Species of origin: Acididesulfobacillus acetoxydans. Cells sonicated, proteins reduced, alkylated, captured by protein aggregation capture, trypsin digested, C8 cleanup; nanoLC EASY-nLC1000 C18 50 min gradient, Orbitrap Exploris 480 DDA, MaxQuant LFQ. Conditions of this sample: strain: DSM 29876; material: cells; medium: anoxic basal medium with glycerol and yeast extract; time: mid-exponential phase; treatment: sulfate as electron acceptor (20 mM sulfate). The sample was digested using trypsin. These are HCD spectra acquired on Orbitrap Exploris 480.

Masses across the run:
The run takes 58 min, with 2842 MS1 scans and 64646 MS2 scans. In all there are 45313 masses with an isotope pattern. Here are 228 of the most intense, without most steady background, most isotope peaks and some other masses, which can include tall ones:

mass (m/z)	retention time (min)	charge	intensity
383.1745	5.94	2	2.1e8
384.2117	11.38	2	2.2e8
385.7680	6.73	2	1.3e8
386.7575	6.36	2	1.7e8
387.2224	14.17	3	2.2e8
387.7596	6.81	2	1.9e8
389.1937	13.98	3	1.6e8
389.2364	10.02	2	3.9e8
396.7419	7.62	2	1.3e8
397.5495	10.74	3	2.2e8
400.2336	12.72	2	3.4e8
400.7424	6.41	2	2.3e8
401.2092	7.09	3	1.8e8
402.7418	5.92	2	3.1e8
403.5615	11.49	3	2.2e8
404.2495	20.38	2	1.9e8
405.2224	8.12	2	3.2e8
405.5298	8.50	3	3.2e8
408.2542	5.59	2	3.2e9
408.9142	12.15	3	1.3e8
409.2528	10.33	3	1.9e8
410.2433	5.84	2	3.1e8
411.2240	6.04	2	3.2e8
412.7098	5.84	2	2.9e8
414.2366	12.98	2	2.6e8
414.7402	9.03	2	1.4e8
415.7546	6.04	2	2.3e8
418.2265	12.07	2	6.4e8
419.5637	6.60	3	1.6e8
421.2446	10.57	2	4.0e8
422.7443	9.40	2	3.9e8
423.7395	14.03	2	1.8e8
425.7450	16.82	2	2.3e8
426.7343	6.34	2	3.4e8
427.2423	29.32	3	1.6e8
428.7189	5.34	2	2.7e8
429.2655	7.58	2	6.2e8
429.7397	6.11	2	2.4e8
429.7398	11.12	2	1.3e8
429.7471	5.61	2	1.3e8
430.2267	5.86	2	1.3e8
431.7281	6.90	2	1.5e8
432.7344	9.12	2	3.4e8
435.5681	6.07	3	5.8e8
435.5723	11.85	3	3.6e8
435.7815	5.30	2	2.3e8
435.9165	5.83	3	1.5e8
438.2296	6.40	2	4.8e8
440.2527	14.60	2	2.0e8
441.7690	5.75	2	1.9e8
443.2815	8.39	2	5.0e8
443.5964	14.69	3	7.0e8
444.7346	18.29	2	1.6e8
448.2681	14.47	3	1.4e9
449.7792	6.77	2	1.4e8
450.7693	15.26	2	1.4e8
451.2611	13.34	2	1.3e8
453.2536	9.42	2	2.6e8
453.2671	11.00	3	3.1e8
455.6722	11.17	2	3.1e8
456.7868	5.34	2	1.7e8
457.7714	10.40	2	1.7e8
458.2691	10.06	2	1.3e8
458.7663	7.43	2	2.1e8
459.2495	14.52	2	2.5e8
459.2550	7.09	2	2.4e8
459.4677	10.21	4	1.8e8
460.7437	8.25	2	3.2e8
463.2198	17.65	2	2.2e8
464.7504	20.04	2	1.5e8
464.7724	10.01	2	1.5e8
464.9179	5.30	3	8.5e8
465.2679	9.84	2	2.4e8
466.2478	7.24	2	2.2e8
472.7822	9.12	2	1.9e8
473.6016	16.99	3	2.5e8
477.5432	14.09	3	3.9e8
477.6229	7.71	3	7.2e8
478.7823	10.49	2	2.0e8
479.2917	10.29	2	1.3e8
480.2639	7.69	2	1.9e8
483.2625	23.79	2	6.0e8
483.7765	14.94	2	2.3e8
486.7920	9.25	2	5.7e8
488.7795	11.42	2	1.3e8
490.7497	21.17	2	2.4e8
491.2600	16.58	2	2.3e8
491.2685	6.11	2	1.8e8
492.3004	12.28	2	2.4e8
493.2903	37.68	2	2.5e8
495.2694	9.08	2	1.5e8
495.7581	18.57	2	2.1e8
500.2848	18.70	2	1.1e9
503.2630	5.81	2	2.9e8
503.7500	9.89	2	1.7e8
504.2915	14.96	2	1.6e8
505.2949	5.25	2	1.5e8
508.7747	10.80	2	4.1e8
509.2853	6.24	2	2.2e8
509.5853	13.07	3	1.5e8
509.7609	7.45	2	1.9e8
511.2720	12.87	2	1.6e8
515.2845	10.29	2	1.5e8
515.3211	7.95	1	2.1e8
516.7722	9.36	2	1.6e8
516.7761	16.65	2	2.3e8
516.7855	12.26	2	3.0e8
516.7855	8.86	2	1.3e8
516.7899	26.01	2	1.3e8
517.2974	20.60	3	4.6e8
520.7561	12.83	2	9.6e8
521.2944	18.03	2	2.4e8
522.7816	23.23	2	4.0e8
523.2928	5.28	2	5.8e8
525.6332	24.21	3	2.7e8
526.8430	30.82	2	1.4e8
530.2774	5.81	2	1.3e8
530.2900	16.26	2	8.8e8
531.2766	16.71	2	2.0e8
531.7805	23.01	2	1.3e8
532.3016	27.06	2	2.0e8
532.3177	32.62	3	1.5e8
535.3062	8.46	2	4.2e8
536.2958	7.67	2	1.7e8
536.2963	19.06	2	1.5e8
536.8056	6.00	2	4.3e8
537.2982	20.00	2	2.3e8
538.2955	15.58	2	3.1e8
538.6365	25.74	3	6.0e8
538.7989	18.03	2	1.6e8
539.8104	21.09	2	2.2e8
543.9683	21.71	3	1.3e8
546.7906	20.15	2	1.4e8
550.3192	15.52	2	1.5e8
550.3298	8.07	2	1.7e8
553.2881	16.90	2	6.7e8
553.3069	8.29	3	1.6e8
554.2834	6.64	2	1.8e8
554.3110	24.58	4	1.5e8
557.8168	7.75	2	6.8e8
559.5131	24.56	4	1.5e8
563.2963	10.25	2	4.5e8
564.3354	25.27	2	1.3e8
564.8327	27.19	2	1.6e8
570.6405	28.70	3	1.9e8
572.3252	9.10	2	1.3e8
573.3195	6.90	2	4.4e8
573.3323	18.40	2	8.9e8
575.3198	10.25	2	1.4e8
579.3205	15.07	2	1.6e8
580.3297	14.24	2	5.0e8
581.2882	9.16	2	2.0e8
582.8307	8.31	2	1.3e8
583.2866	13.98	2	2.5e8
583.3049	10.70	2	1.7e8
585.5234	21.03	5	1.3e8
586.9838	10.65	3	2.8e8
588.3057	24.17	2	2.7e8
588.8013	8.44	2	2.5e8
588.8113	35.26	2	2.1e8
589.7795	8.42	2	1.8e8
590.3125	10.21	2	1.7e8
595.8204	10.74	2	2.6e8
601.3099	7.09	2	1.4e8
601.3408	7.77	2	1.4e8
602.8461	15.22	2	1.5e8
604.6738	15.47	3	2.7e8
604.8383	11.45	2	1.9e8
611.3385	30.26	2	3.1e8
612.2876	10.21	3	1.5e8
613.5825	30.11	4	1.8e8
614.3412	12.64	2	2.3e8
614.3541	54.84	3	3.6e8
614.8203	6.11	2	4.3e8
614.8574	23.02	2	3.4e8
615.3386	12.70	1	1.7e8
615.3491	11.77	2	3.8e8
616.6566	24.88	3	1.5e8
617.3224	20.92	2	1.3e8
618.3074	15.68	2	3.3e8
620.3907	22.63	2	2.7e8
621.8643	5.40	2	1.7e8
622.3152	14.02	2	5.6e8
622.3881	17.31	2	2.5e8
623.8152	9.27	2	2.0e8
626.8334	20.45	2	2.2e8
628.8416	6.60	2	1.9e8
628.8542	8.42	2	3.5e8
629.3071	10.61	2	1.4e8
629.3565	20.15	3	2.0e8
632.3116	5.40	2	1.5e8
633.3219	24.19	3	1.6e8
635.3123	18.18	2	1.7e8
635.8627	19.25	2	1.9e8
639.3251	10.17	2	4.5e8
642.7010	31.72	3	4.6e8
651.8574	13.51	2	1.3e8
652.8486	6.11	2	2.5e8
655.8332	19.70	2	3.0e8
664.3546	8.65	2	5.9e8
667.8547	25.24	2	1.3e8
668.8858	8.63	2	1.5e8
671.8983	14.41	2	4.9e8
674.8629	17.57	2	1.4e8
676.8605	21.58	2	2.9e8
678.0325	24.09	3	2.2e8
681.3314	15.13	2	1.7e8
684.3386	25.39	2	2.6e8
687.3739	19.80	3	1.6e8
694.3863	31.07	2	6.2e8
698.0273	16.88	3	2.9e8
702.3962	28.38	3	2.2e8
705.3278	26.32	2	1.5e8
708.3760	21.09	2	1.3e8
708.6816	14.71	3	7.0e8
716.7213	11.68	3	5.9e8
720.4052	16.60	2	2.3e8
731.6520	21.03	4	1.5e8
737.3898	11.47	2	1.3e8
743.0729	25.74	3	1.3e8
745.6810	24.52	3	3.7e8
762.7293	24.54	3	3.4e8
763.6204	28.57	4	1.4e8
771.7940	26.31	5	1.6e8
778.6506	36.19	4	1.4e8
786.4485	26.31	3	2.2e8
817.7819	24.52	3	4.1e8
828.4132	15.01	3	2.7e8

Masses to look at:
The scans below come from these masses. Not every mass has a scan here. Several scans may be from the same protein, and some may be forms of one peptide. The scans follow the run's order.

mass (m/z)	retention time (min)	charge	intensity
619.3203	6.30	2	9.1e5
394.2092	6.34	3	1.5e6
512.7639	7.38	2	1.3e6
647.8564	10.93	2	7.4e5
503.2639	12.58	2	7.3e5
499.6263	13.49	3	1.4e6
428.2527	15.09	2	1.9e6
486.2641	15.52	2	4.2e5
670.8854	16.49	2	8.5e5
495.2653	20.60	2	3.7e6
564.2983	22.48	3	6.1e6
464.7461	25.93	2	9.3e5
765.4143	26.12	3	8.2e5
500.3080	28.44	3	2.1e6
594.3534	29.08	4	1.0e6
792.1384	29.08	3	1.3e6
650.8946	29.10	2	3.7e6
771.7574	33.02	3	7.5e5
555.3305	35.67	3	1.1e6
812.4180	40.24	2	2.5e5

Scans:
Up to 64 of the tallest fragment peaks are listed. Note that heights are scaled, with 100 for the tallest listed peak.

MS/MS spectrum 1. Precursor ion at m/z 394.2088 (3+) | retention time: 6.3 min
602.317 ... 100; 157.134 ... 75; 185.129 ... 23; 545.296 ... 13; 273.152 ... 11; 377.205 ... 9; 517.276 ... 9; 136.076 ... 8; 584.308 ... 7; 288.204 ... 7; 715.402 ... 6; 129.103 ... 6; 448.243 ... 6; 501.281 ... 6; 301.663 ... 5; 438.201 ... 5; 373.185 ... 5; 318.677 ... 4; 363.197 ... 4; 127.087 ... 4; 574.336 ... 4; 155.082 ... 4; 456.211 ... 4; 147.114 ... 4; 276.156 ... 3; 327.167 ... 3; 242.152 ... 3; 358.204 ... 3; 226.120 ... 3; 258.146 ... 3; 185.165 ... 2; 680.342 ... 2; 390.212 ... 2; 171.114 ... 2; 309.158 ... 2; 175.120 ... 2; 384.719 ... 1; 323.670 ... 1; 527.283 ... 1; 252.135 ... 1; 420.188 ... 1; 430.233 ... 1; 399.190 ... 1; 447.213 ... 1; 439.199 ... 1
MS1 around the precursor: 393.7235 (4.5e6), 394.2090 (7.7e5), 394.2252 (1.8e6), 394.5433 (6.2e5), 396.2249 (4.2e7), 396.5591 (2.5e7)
Candidates, best first:
1) RTDKYGGDLR, 90%
Fragment annotation: 517.276 y5, 136.076 imm. Y, 288.204 y2, 501.281 b4, 373.185 b3, 680.342 y6, 175.120 y1, 323.670 b5-18^2, 447.213 b8^2
Apparently also in the isolation window: ALGPATEK (2+), giving 147.114 y1, 185.129 b2, 242.152 b3, 276.156 y2, 377.205 y3, 448.243 y4, 545.296 y5, 602.317 y6, 715.402 y7

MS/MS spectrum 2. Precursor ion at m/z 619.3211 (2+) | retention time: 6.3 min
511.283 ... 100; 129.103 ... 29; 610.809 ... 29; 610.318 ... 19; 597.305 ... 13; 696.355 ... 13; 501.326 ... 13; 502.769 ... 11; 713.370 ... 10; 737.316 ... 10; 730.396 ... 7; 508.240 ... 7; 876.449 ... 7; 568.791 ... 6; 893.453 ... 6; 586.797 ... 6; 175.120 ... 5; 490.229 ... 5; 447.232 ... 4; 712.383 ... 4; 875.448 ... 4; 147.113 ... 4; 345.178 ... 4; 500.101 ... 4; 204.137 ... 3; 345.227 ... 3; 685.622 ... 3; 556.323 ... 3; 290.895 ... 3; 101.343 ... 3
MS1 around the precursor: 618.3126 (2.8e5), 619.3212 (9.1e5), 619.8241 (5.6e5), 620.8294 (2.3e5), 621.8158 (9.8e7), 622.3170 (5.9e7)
Candidates, best first:
1) TDKYGGDLRGR, 99%
Fragment annotation: 511.283 y9^2, 610.809 parent-17^2, 610.318 parent-18^2, 501.326 y4, 502.769 y9-17^2, 713.370 y7-17, 737.316 b7, 730.396 y7, 508.240 b4, 876.449 y8-17, 568.791 y10^2, 893.453 y8, 175.120 y1, 490.229 b4-18, 447.232 y8^2, 712.383 y7-18, 875.448 y8-18, 345.178 b3

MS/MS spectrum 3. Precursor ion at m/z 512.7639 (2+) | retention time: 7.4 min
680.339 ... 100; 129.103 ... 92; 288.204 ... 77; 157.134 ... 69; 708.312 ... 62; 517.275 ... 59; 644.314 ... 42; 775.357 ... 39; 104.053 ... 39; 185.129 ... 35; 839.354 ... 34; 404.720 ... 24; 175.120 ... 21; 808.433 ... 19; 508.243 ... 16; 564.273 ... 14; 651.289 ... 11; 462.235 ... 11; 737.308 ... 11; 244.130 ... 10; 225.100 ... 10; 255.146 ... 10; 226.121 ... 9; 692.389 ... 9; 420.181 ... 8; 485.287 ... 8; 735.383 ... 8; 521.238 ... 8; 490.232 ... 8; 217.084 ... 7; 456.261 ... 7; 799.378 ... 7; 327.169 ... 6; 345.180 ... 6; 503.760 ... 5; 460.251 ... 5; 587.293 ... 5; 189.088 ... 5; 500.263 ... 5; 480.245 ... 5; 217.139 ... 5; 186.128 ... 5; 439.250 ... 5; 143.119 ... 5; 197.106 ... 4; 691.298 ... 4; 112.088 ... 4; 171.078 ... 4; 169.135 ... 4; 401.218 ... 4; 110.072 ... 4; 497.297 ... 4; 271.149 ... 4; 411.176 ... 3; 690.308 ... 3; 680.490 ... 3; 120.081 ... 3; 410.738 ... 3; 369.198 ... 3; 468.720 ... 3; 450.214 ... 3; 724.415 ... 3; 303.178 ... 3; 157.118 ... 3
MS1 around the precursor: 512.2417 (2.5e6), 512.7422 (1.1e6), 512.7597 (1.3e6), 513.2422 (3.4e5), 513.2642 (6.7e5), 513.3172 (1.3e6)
Relative to scan 1, this peptide measures about 156.09 Da lighter. The peaks in common include that scan's y1, y2, y5 and y6.
Candidates, best first:
1) TDKYGGDLR, 90%
Fragment annotation: 680.339 y6, 288.204 y2, 517.275 y5, 404.720 y7^2, 175.120 y1, 808.433 y7, 508.243 b4, 462.235 y8^2, 737.308 b7, 490.232 b4-18, 217.084 b2, 327.169 b3-18, 345.180 b3, 503.760 parent-18^2, 460.251 y4, 189.088 a2, 480.245 a4, 112.088 imm. R-17
Apparently also in the isolation window: ALMGSNM(ox)QR (2+), giving 185.129 b2, 303.178 y2, 450.214 y3, 651.289 y5, 708.312 y6, 839.354 y7

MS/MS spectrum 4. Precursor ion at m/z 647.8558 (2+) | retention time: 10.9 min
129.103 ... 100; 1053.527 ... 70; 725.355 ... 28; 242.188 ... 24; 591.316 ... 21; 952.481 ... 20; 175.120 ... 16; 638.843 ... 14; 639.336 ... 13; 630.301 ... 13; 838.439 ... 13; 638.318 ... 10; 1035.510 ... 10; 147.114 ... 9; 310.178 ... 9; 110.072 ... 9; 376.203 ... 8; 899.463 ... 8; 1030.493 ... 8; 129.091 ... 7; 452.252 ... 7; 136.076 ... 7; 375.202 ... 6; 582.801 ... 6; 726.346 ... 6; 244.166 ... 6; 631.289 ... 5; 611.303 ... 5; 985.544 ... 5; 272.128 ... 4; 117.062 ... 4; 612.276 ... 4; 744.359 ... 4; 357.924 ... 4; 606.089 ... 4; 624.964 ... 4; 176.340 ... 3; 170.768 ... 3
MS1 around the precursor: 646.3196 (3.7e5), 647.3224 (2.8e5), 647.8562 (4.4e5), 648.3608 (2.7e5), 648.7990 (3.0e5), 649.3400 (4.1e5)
Candidates, best first:
1) LKTNLSGEAAYK, 99%
Fragment annotation: 129.103 y1-18, 1053.527 y10, 725.355 y7, 242.188 b2, 591.316 y11^2, 952.481 y9, 838.439 y8, 638.318 y6, 1035.510 y10-18, 147.114 y1, 310.178 y2, 452.252 y4, 136.076 imm. Y, 582.801 y11-17^2, 985.544 b10, 272.128 EAA internal

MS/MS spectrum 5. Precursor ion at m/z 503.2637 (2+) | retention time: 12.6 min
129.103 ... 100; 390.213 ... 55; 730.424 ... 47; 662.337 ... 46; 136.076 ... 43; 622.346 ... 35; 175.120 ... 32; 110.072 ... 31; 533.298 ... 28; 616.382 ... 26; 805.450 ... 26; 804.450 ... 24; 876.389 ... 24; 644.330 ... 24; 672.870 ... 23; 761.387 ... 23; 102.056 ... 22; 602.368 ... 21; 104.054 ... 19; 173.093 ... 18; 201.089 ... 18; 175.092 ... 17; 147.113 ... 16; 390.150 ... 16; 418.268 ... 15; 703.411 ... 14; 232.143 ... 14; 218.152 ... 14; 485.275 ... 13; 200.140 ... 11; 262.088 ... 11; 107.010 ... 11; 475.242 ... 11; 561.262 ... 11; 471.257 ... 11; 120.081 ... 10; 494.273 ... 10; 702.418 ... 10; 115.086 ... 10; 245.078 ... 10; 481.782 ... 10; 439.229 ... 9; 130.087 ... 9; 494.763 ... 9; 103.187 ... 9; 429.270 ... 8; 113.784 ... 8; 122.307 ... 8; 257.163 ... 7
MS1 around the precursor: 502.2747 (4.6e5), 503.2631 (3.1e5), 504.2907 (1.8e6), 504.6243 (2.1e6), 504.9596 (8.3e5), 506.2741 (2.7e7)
Candidates, best first:
1) AGM(ox)NILGTGR, 99%
Fragment annotation: 390.213 y4, 730.424 y7, 175.120 y1, 616.382 y6, 104.054 imm. M, 390.150 b4, 232.143 y2, 439.229 y8^2

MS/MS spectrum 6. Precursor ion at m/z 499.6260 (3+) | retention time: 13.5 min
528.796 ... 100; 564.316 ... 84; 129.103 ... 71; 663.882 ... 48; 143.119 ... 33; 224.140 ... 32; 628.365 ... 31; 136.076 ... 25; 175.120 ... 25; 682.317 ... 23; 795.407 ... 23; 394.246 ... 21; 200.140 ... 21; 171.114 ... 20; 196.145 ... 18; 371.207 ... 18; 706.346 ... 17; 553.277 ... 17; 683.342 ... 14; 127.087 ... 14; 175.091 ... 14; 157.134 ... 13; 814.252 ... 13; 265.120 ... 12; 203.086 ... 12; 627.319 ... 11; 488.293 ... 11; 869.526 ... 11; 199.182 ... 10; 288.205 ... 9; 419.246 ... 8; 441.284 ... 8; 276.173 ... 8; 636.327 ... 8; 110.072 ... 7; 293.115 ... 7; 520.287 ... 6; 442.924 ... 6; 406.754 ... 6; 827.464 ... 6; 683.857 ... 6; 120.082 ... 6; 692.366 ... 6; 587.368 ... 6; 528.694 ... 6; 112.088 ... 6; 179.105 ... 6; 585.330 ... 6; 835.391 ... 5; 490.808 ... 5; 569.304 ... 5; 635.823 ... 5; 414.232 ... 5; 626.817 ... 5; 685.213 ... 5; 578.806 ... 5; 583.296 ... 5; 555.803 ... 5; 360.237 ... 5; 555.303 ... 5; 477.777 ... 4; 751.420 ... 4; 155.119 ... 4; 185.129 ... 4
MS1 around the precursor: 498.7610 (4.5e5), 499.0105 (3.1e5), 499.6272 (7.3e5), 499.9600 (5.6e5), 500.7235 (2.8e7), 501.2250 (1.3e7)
Candidates, best first:
1) GLAKAPGDTELLRR, 90%
Fragment annotation: 528.796 y9^2, 564.316 y10^2, 663.882 y12^2, 143.119 a2, 224.140 b3-18, 628.365 y11^2, 175.120 y1, 394.246 y6^2, 200.140 AK internal, 171.114 b2, 157.134 LA-28 internal, 419.246 y11^3, 441.284 b5, 520.287 y9-17^2, 442.924 y12^3, 112.088 imm. R-17, 555.803 y10-17^2, 185.129 LA internal

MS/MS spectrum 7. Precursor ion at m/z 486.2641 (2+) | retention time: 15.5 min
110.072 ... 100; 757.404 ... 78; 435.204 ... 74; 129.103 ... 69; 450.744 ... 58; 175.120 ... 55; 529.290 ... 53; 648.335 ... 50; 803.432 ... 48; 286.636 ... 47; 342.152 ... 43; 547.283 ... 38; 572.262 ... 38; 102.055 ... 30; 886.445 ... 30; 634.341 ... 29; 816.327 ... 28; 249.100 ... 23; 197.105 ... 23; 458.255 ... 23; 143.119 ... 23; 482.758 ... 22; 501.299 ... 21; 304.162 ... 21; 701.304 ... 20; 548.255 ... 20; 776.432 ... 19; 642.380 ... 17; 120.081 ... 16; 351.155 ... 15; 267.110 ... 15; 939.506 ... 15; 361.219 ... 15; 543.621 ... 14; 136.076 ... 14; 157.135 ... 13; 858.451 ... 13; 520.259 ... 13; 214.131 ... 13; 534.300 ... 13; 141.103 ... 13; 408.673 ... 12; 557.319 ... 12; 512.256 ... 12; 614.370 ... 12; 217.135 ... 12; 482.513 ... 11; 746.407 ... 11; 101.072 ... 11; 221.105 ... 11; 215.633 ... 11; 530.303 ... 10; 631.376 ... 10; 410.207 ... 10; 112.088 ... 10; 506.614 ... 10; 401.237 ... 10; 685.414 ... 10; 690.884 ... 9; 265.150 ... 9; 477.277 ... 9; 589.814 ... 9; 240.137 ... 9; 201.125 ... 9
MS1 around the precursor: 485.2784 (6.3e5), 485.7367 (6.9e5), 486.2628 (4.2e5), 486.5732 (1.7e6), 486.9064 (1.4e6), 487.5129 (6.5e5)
Candidates, best first:
1) APGDTELLR, 90%
Fragment annotation: 450.744 y8^2, 175.120 y1, 803.432 y7, 102.055 imm. E, 141.103 a2, 746.407 y6, 631.376 y5, 112.088 imm. R-17
Apparently also in the isolation window: GRPFALDEHMER (3+), giving 214.131 b2, 304.162 y2, 435.204 y3, 458.255 b4, 529.290 b5, 572.262 y4, 701.304 y5, 757.404 b7, 886.445 b8

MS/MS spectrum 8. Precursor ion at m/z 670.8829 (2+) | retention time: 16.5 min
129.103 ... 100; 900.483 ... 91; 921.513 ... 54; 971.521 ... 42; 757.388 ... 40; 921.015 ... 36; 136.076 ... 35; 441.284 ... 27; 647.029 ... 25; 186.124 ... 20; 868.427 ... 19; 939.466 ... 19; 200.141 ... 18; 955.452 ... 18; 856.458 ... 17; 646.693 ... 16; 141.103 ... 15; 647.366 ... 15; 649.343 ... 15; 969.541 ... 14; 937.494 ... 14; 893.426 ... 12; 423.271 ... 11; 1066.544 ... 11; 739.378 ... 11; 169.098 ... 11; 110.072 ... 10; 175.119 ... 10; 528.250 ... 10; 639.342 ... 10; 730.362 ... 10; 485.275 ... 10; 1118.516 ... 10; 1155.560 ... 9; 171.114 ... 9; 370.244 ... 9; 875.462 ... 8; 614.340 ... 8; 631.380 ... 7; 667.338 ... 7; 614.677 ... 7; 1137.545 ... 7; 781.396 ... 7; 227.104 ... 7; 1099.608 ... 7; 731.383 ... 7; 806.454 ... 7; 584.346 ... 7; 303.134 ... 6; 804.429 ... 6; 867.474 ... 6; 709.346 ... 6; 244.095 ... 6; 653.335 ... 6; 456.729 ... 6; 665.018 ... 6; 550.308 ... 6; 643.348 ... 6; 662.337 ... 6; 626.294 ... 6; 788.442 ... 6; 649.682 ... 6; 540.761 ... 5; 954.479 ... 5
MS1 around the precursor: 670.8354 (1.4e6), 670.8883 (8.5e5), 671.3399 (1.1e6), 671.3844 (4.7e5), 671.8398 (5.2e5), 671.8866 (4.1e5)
Compared with scan 6, the neutral mass is about 156.10 Da lighter. The peaks in common include that scan's b2, b5 and y1. Moved by the same mass, divided by the ion's charge: that scan's y11^2 to 550.308 (y10^2 here).
Candidates, best first:
1) GLAKAPGDTELLR, 98%
Fragment annotation: 900.483 y8, 971.521 y9, 441.284 b5, 423.271 b5-18, 175.119 y1, 171.114 b2, 370.244 b4, 631.380 y5, 1099.608 y10, 550.308 y10^2
Apparently also in the isolation window: KLGDGGMAYYSESGYREK (3+), giving 730.362 b8, 739.378 y6, 893.426 b9, 955.452 y8, 1118.516 y9

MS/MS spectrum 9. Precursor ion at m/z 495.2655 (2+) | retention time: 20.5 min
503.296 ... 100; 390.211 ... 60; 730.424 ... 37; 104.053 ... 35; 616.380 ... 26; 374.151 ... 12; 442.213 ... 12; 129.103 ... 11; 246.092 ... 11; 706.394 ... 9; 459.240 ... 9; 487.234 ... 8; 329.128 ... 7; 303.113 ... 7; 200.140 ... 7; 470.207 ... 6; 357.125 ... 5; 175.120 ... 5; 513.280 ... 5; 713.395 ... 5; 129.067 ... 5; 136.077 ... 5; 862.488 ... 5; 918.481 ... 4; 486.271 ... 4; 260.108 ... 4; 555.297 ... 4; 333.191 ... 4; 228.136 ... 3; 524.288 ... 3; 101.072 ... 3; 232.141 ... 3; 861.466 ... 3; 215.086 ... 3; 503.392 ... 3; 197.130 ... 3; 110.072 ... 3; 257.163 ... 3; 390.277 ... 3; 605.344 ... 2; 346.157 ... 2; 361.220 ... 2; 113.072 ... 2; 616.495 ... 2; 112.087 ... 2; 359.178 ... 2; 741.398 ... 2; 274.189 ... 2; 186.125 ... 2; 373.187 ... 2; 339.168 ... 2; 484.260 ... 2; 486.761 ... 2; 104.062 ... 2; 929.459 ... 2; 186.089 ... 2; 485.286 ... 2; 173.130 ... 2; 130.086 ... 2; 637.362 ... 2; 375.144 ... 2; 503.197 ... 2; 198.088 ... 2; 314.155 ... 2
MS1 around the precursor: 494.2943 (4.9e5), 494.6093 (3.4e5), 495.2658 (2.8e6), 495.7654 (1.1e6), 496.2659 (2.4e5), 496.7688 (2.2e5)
Compared with scan 5, this peptide measures about 16.00 Da lighter. The peaks in common include that scan's y1, y2, y4, y6 and y7. Shifted by that mass: scan 5's b4 to 374.151.
Candidates, best first:
1) AGMNILGTGR, 99%
Fragment annotation: 503.296 y5, 390.211 y4, 730.424 y7, 104.053 imm. M, 616.380 y6, 374.151 b4, 246.092 MN internal, 459.240 a5, 487.234 b5, 303.113 GMN internal, 200.140 NI-28 internal, 470.207 b5-17, 357.125 b4-17, 175.120 y1, 713.395 y7-17, 129.067 b2, 918.481 y9, 486.271 y5-17, 260.108 b3, 333.191 y3, 228.136 NI internal, 101.072 a2, 232.141 y2, 861.466 y8, 346.157 a4, 112.087 imm. R-17, 359.178 MNI internal, 373.187 y4-17, 485.286 y5-18
Apparently also in the isolation window: GAGVTMSLVR (2+), giving 186.089 b3, 274.189 y2, 605.344 y5, 706.394 y6, 862.488 y8

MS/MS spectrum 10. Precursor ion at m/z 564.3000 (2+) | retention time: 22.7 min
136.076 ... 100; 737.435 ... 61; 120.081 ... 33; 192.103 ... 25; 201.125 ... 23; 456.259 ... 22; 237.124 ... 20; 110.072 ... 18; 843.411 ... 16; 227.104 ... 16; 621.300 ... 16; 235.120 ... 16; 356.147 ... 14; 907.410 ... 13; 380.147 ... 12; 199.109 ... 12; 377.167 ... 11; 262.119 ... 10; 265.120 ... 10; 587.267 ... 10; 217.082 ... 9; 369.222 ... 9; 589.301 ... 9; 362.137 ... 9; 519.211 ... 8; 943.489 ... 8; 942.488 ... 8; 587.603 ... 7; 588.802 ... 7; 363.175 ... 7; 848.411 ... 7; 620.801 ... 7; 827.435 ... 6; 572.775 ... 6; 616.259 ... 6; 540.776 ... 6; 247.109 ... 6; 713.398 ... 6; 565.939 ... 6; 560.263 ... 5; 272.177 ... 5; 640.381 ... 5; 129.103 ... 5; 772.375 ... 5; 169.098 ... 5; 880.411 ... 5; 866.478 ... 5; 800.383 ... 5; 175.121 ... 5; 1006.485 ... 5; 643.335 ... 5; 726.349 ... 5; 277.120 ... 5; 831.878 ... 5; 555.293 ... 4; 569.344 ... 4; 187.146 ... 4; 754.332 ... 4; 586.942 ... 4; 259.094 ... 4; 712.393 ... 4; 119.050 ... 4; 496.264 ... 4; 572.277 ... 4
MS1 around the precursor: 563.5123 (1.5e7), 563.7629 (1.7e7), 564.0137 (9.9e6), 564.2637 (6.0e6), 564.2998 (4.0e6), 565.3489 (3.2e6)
Candidates, best first:
1) GGFEPALPSPR, 99%
Fragment annotation: 737.435 y7, 120.081 imm. F, 456.259 y4, 262.119 b3, 369.222 y7^2, 272.177 y2, 640.381 y6, 866.478 y8, 175.121 y1, 555.293 parent-18^2, 569.344 y5
Apparently also in the isolation window: YTDLPEEYPHVAEFHTM(ox)R (4+), giving 265.120 b2, 380.147 b3, 560.263 y4, 907.410 y7, 1006.485 y8

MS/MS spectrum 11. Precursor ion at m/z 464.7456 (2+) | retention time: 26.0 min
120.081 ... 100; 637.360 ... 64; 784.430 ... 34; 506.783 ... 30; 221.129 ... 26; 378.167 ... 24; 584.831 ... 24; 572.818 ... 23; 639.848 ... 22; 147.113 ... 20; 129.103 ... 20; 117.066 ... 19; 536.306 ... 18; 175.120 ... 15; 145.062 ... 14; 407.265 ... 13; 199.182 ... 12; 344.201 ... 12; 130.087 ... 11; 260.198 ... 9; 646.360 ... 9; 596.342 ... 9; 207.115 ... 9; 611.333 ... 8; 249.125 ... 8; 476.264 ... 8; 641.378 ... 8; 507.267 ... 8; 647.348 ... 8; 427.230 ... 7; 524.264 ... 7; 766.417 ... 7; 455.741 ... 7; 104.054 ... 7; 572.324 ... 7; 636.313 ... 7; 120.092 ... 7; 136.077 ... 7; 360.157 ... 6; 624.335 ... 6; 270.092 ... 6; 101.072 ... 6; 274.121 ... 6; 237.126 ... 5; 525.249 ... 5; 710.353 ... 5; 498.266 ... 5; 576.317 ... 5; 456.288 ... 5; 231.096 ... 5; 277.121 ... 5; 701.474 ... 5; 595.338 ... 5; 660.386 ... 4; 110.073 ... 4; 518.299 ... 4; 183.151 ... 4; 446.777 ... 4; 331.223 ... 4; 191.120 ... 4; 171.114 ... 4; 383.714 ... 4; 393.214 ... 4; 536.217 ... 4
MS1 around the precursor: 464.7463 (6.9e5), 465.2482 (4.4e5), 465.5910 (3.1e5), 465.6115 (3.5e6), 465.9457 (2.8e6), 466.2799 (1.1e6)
Candidates, best first:
1) GSFTEFIK, 99%
Fragment annotation: 120.081 imm. F, 637.360 y5, 784.430 y6, 221.129 FT-28 internal, 378.167 FTE internal, 147.113 y1, 129.103 y1-18, 117.066 a2, 536.306 y4, 145.062 b2, 407.265 y3, 130.087 y1-17, 260.198 y2, 249.125 FT internal, 427.230 y7-18^2, 766.417 y6-18, 455.741 parent-18^2, 360.157 FTE-18 internal, 274.121 b3-18, 277.121 EF internal, 518.299 y4-18, 383.714 y6-18^2

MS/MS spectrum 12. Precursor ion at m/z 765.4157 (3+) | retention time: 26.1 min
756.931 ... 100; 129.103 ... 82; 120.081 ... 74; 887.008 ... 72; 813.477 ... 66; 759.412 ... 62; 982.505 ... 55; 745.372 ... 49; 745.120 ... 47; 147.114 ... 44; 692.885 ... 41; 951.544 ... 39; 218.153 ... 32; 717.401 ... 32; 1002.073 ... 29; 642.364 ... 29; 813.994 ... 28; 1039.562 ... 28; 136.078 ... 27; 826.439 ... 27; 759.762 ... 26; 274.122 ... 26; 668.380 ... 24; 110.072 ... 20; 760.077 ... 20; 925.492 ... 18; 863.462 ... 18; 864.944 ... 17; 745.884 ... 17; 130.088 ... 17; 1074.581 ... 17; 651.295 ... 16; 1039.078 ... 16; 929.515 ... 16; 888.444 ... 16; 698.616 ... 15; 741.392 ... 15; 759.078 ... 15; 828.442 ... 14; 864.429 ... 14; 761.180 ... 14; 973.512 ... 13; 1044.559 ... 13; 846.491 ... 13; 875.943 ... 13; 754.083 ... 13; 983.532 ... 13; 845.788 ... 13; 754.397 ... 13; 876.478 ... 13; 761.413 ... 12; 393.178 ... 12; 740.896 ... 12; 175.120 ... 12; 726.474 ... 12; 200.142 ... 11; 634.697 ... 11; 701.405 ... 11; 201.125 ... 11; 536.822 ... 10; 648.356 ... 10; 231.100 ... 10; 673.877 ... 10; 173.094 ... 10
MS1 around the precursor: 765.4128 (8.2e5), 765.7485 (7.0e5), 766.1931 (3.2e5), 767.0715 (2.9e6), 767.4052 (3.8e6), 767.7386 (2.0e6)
Candidates, best first:
1) GSFTEFIKTPDRGQVSVNIAK, 99%
Fragment annotation: 756.931 y14^2, 129.103 y1-18, 120.081 imm. F, 887.008 y16^2, 813.477 y15^2, 759.412 parent-18^3, 982.505 b18^2, 147.114 y1, 692.885 y13^2, 951.544 y17^2, 218.153 y2, 717.401 y19^3, 1002.073 y18^2, 642.364 y12^2, 274.122 b3-18, 925.492 b17^2, 130.088 y1-17, 1074.581 b20^2, 651.295 b6-18, 973.512 b18-18^2, 875.943 b16^2, 393.178 b4, 200.142 y2-18, 201.125 y2-17, 231.100 TE internal

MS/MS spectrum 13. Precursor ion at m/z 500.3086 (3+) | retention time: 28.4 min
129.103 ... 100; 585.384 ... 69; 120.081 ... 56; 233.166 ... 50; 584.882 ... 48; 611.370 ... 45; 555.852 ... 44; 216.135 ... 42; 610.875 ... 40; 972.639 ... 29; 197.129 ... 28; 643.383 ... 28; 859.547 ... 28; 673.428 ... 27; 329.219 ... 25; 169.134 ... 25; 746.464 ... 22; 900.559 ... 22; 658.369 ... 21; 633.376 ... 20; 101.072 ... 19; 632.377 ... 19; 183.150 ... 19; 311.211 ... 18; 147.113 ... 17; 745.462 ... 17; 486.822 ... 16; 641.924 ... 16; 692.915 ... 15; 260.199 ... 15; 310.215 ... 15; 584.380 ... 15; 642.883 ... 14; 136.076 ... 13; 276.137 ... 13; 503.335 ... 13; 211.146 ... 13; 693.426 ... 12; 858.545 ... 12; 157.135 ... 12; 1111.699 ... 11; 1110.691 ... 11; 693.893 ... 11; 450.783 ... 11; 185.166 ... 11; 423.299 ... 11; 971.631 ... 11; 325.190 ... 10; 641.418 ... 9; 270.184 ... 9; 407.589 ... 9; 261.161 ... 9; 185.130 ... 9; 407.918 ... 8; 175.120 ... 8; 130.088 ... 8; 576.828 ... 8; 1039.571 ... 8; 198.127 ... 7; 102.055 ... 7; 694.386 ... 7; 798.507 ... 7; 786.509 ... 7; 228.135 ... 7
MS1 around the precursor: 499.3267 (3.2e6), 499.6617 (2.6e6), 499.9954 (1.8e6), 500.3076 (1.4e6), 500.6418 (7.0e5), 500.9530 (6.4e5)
Candidates, best first:
1) LFQPINIGKVEIK, 99%
Fragment annotation: 129.103 y1-18, 120.081 imm. F, 233.166 a2, 611.370 y11-17^2, 555.852 y10^2, 610.875 y11-18^2, 673.428 y6, 900.559 y8, 101.072 imm. Q, 147.113 y1, 260.199 y2, 693.426 y12^2, 1111.699 y10+i, 1110.691 y10, 450.783 y8^2, 325.190 PIN internal, 261.161 b2, 130.088 y1-17, 102.055 imm. E, 786.509 y7
Apparently also in the isolation window: SKIPVLLIEKLSR (3+), giving 175.120 y1, 216.135 b2, 329.219 b3, 503.335 y4, 632.377 y5, 745.462 y6, 858.545 y7, 971.631 y8

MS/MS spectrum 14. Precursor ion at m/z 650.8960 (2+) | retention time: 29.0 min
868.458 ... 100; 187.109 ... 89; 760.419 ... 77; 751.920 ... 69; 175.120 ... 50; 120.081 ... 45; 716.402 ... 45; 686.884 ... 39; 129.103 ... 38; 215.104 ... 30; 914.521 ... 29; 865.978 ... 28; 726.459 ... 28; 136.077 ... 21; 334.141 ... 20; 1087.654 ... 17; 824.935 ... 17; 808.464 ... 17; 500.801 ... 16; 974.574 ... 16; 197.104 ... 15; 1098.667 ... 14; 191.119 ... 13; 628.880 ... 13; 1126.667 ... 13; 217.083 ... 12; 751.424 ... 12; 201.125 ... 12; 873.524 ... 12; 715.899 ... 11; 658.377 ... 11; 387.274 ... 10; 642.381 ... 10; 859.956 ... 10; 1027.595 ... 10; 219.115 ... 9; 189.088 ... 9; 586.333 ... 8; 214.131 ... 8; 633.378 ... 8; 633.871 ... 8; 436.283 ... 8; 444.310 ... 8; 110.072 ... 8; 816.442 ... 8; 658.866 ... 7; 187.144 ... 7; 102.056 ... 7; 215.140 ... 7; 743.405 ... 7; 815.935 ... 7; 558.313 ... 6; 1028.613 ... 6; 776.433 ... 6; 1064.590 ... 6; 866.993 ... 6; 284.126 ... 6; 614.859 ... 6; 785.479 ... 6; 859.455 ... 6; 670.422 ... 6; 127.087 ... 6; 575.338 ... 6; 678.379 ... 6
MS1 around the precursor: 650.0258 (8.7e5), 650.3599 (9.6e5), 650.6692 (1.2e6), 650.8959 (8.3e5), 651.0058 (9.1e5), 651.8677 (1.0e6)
Candidates, best first:
1) GRLTFPIEIVR, 99%
Fragment annotation: 175.120 y1, 120.081 imm. F, 914.521 b8, 726.459 y6, 1087.654 y9, 974.574 y8, 197.104 b2-17, 1126.667 b10, 873.524 y7, 387.274 y3, 642.381 parent-17^2, 1027.595 b9, 214.131 b2, 102.056 imm. E, 558.313 b5-17, 785.479 b7, 575.338 b5

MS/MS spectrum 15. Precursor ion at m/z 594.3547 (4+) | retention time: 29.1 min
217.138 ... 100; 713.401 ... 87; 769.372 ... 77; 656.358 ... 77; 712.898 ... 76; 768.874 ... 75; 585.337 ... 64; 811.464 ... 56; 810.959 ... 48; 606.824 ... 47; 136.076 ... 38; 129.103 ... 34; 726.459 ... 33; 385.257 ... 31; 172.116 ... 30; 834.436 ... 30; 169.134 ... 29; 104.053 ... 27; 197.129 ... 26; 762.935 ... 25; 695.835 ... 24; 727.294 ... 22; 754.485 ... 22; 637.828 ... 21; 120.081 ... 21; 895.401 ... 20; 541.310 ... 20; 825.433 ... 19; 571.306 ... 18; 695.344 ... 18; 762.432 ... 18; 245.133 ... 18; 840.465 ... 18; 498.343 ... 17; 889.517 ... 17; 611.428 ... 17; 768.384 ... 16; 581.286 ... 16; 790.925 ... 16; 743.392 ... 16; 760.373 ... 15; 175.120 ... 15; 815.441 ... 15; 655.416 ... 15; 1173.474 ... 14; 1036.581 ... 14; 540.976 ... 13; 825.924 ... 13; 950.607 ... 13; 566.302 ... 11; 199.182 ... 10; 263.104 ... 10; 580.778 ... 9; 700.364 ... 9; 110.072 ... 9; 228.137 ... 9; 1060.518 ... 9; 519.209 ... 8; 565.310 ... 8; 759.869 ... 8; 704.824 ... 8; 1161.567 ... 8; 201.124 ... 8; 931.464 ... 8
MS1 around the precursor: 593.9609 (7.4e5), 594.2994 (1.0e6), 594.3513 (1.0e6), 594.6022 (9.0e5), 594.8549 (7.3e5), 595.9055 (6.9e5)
Candidates, best first:
1) LKQVVSVPVIVAGRLDDPELAR, 90%
Fragment annotation: 713.401 y13^2+i, 656.358 y12^2, 712.898 y13^2, 585.337 y5, 811.464 y15^2+i, 810.959 y15^2, 606.824 y11^2, 762.935 y14^2+i, 754.485 b7, 541.310 y15^3+i, 571.306 y10^2, 762.432 y14^2, 175.120 y1, 655.416 b6, 540.976 y15^3, 950.607 b9, 700.364 y6, 228.137 VAG internal
Apparently also in the isolation window: AHPYEEPAYDLIPLR (3+), giving 385.257 y3, 498.343 y4, 611.428 y5, 889.517 y7, 895.401 b8

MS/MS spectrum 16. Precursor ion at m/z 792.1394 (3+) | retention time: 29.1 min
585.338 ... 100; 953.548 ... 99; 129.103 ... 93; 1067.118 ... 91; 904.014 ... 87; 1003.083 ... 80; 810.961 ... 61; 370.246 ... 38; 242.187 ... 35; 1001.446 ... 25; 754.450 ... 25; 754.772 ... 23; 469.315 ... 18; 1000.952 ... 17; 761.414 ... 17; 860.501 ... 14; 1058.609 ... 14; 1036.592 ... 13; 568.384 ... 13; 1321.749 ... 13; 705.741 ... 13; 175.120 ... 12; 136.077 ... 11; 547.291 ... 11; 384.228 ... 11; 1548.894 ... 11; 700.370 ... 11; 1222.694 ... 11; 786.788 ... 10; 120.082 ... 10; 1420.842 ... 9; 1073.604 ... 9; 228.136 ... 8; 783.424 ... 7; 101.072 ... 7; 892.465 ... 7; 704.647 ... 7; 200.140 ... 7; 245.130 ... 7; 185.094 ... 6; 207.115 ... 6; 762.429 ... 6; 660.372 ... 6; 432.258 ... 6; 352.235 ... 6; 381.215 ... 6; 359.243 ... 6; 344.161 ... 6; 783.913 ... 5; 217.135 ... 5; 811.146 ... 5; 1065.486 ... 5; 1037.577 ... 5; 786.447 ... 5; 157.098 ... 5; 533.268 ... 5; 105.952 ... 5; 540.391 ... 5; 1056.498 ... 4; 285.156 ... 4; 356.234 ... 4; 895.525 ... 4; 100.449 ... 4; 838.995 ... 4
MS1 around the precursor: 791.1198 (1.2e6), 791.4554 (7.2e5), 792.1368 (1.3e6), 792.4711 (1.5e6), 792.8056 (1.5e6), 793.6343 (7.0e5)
The same neutral mass as scan 15, in a different charge state and at about the same time. The peaks in common include scan 15's y1, y5, y6, y14^2 and y15^2.
Candidates, best first:
1) LKQVVSVPVIVAGRLDDPELAR, 99%
Fragment annotation: 585.338 y5, 953.548 y18^2, 1067.118 y20^2, 904.014 y17^2, 1003.083 y19^2, 810.961 y15^2, 370.246 b3, 242.187 b2, 469.315 b4, 860.501 y16^2, 1058.609 y20-17^2, 568.384 b5, 175.120 y1, 700.370 y6, 228.136 QV internal, 101.072 imm. Q, 200.140 QV-28 internal, 762.429 y14^2, 352.235 b3-18, 359.243 y3, 540.391 a5, 895.525 b17^2

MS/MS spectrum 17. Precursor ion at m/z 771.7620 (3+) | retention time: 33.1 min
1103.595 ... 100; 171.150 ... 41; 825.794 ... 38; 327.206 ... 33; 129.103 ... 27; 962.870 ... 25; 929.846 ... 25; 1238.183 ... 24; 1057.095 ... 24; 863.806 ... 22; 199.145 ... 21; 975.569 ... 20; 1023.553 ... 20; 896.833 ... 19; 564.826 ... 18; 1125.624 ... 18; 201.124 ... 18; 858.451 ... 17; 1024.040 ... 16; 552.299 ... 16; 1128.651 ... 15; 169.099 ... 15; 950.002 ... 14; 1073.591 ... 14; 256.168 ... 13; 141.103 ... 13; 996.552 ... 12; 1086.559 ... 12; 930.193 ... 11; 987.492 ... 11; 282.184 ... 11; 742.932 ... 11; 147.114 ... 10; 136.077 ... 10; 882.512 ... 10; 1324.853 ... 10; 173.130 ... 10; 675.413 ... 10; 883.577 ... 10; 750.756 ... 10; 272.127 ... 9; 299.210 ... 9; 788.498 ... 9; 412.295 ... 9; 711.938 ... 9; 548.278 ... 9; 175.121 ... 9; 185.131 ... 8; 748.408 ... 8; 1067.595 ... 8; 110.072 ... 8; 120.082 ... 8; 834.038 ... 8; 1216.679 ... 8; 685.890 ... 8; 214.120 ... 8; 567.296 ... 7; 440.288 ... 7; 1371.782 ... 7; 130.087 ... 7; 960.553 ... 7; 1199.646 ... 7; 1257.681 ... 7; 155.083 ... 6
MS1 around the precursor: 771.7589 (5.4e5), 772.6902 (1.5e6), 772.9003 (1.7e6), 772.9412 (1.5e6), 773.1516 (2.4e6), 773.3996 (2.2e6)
Candidates, best first:
1) APVFSFSKLHLVEPSLGPEMK, 90%
Fragment annotation: 129.103 y1-18, 1023.553 y18^2, 858.451 y8, 169.099 b2, 141.103 a2, 1086.559 y10, 987.492 y9, 147.114 y1, 110.072 imm. H, 120.082 imm. F, 130.087 y1-17, 1199.646 y11

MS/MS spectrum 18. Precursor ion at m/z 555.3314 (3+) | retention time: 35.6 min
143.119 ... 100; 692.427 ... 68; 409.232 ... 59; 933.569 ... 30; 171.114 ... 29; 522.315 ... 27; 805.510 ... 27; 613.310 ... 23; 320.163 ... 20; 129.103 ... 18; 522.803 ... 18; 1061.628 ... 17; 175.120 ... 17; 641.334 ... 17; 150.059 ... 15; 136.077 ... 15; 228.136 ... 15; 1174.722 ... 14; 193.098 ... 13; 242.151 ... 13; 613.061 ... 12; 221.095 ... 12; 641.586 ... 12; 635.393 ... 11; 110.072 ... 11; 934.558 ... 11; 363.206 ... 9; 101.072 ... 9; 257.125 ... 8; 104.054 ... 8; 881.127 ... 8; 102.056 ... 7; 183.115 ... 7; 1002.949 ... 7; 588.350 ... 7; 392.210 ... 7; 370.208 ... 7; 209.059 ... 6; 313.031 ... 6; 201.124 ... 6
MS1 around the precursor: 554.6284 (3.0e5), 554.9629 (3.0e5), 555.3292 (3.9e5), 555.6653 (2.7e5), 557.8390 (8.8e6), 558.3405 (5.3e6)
Candidates, best first:
1) GIGYVIQQIGLLPHR, 99%
Fragment annotation: 143.119 a2, 692.427 y6, 409.232 y3, 933.569 y8, 171.114 b2, 522.315 y4, 805.510 y7, 320.163 GYV internal, 522.803 y9-17^2, 1061.628 y9, 175.120 y1, 136.077 imm. Y, 228.136 b3, 1174.722 y10, 193.098 GY-28 internal, 242.151 IQ internal, 221.095 GY internal, 110.072 imm. H, 101.072 imm. Q, 257.125 QQ internal, 392.210 y3-17, 370.208 IQQ internal

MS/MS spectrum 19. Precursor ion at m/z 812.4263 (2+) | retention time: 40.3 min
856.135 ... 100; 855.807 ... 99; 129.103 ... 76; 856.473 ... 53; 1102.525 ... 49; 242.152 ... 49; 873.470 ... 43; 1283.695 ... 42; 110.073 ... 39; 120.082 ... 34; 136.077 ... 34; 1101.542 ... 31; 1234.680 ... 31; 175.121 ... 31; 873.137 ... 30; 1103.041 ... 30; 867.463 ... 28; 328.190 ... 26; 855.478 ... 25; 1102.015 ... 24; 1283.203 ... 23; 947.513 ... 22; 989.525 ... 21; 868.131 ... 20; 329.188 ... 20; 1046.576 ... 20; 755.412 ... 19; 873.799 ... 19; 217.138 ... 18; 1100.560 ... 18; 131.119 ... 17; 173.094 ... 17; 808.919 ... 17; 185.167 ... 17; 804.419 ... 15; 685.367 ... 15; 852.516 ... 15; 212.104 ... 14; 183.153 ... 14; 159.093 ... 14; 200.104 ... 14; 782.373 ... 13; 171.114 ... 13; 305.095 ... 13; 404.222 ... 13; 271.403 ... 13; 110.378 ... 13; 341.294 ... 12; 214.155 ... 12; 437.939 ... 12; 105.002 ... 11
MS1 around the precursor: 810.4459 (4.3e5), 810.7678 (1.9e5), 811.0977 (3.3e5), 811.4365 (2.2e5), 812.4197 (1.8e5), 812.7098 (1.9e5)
Candidates, best first: no reliable match

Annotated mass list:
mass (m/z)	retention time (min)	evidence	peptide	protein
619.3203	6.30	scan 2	TDKYGGDLRGR	NADH oxidase (A0A8S0VW01)
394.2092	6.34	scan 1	RTDKYGGDLR	NADH oxidase (A0A8S0VW01)
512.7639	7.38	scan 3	TDKYGGDLR	NADH oxidase (A0A8S0VW01)
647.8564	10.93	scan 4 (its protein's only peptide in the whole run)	LKTNLSGEAAYK	Fic/DOC family (A0A8S0WVB5) (rests on one peptide)
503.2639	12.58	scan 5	AGM(ox)NILGTGR	HAD phosphatase, IIIA (A0A8S0Y345)
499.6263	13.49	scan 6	GLAKAPGDTELLRR	carB
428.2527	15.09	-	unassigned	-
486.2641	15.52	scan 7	APGDTELLR	carB
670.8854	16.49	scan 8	GLAKAPGDTELLR	carB
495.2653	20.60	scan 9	AGMNILGTGR	HAD phosphatase, IIIA (A0A8S0Y345)
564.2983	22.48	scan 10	GGFEPALPSPR	NAD dependent epimerase/dehydratase family (A0A8S0WI76)
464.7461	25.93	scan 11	GSFTEFIK	NAD dependent epimerase/dehydratase family (A0A8S0WI76)
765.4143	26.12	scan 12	GSFTEFIKTPDRGQVSVNIAK	NAD dependent epimerase/dehydratase family (A0A8S0WI76)
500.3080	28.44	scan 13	LFQPINIGKVEIK	NADH oxidase (A0A8S0VW01)
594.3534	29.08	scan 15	LKQVVSVPVIVAGRLDDPELAR	NADH oxidase (A0A8S0VW01)
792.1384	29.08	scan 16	LKQVVSVPVIVAGRLDDPELAR	NADH oxidase (A0A8S0VW01)
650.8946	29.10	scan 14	GRLTFPIEIVR	NADH oxidase (A0A8S0VW01)
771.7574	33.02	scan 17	APVFSFSKLHLVEPSLGPEMK	carB
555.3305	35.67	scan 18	GIGYVIQQIGLLPHR	Quaternary amine transport ATP-binding protein (A0A8S0VW89)
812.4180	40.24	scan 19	unassigned	-

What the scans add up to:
- Scans 1, 2, 3, 13, 14, 15 and 16: 6 peptides of NADH oxidase (DEACI_0915, A0A8S0VW01). These scans cover residues 4-16, 191-211 and 302-323 of its 665 residues.
- Scans 6, 7, 8 and 17: 4 peptides of Carbamoyl phosphate synthase large chain (carB, A0A8S0XCU6). These scans cover residues 470-483 and 884-904 of its 1058 residues.
- Scans 10, 11 and 12: 3 peptides of NAD dependent epimerase/dehydratase family (DEACI_2086, A0A8S0WI76). These scans cover residues 187-197 and 269-289 of its 378 residues.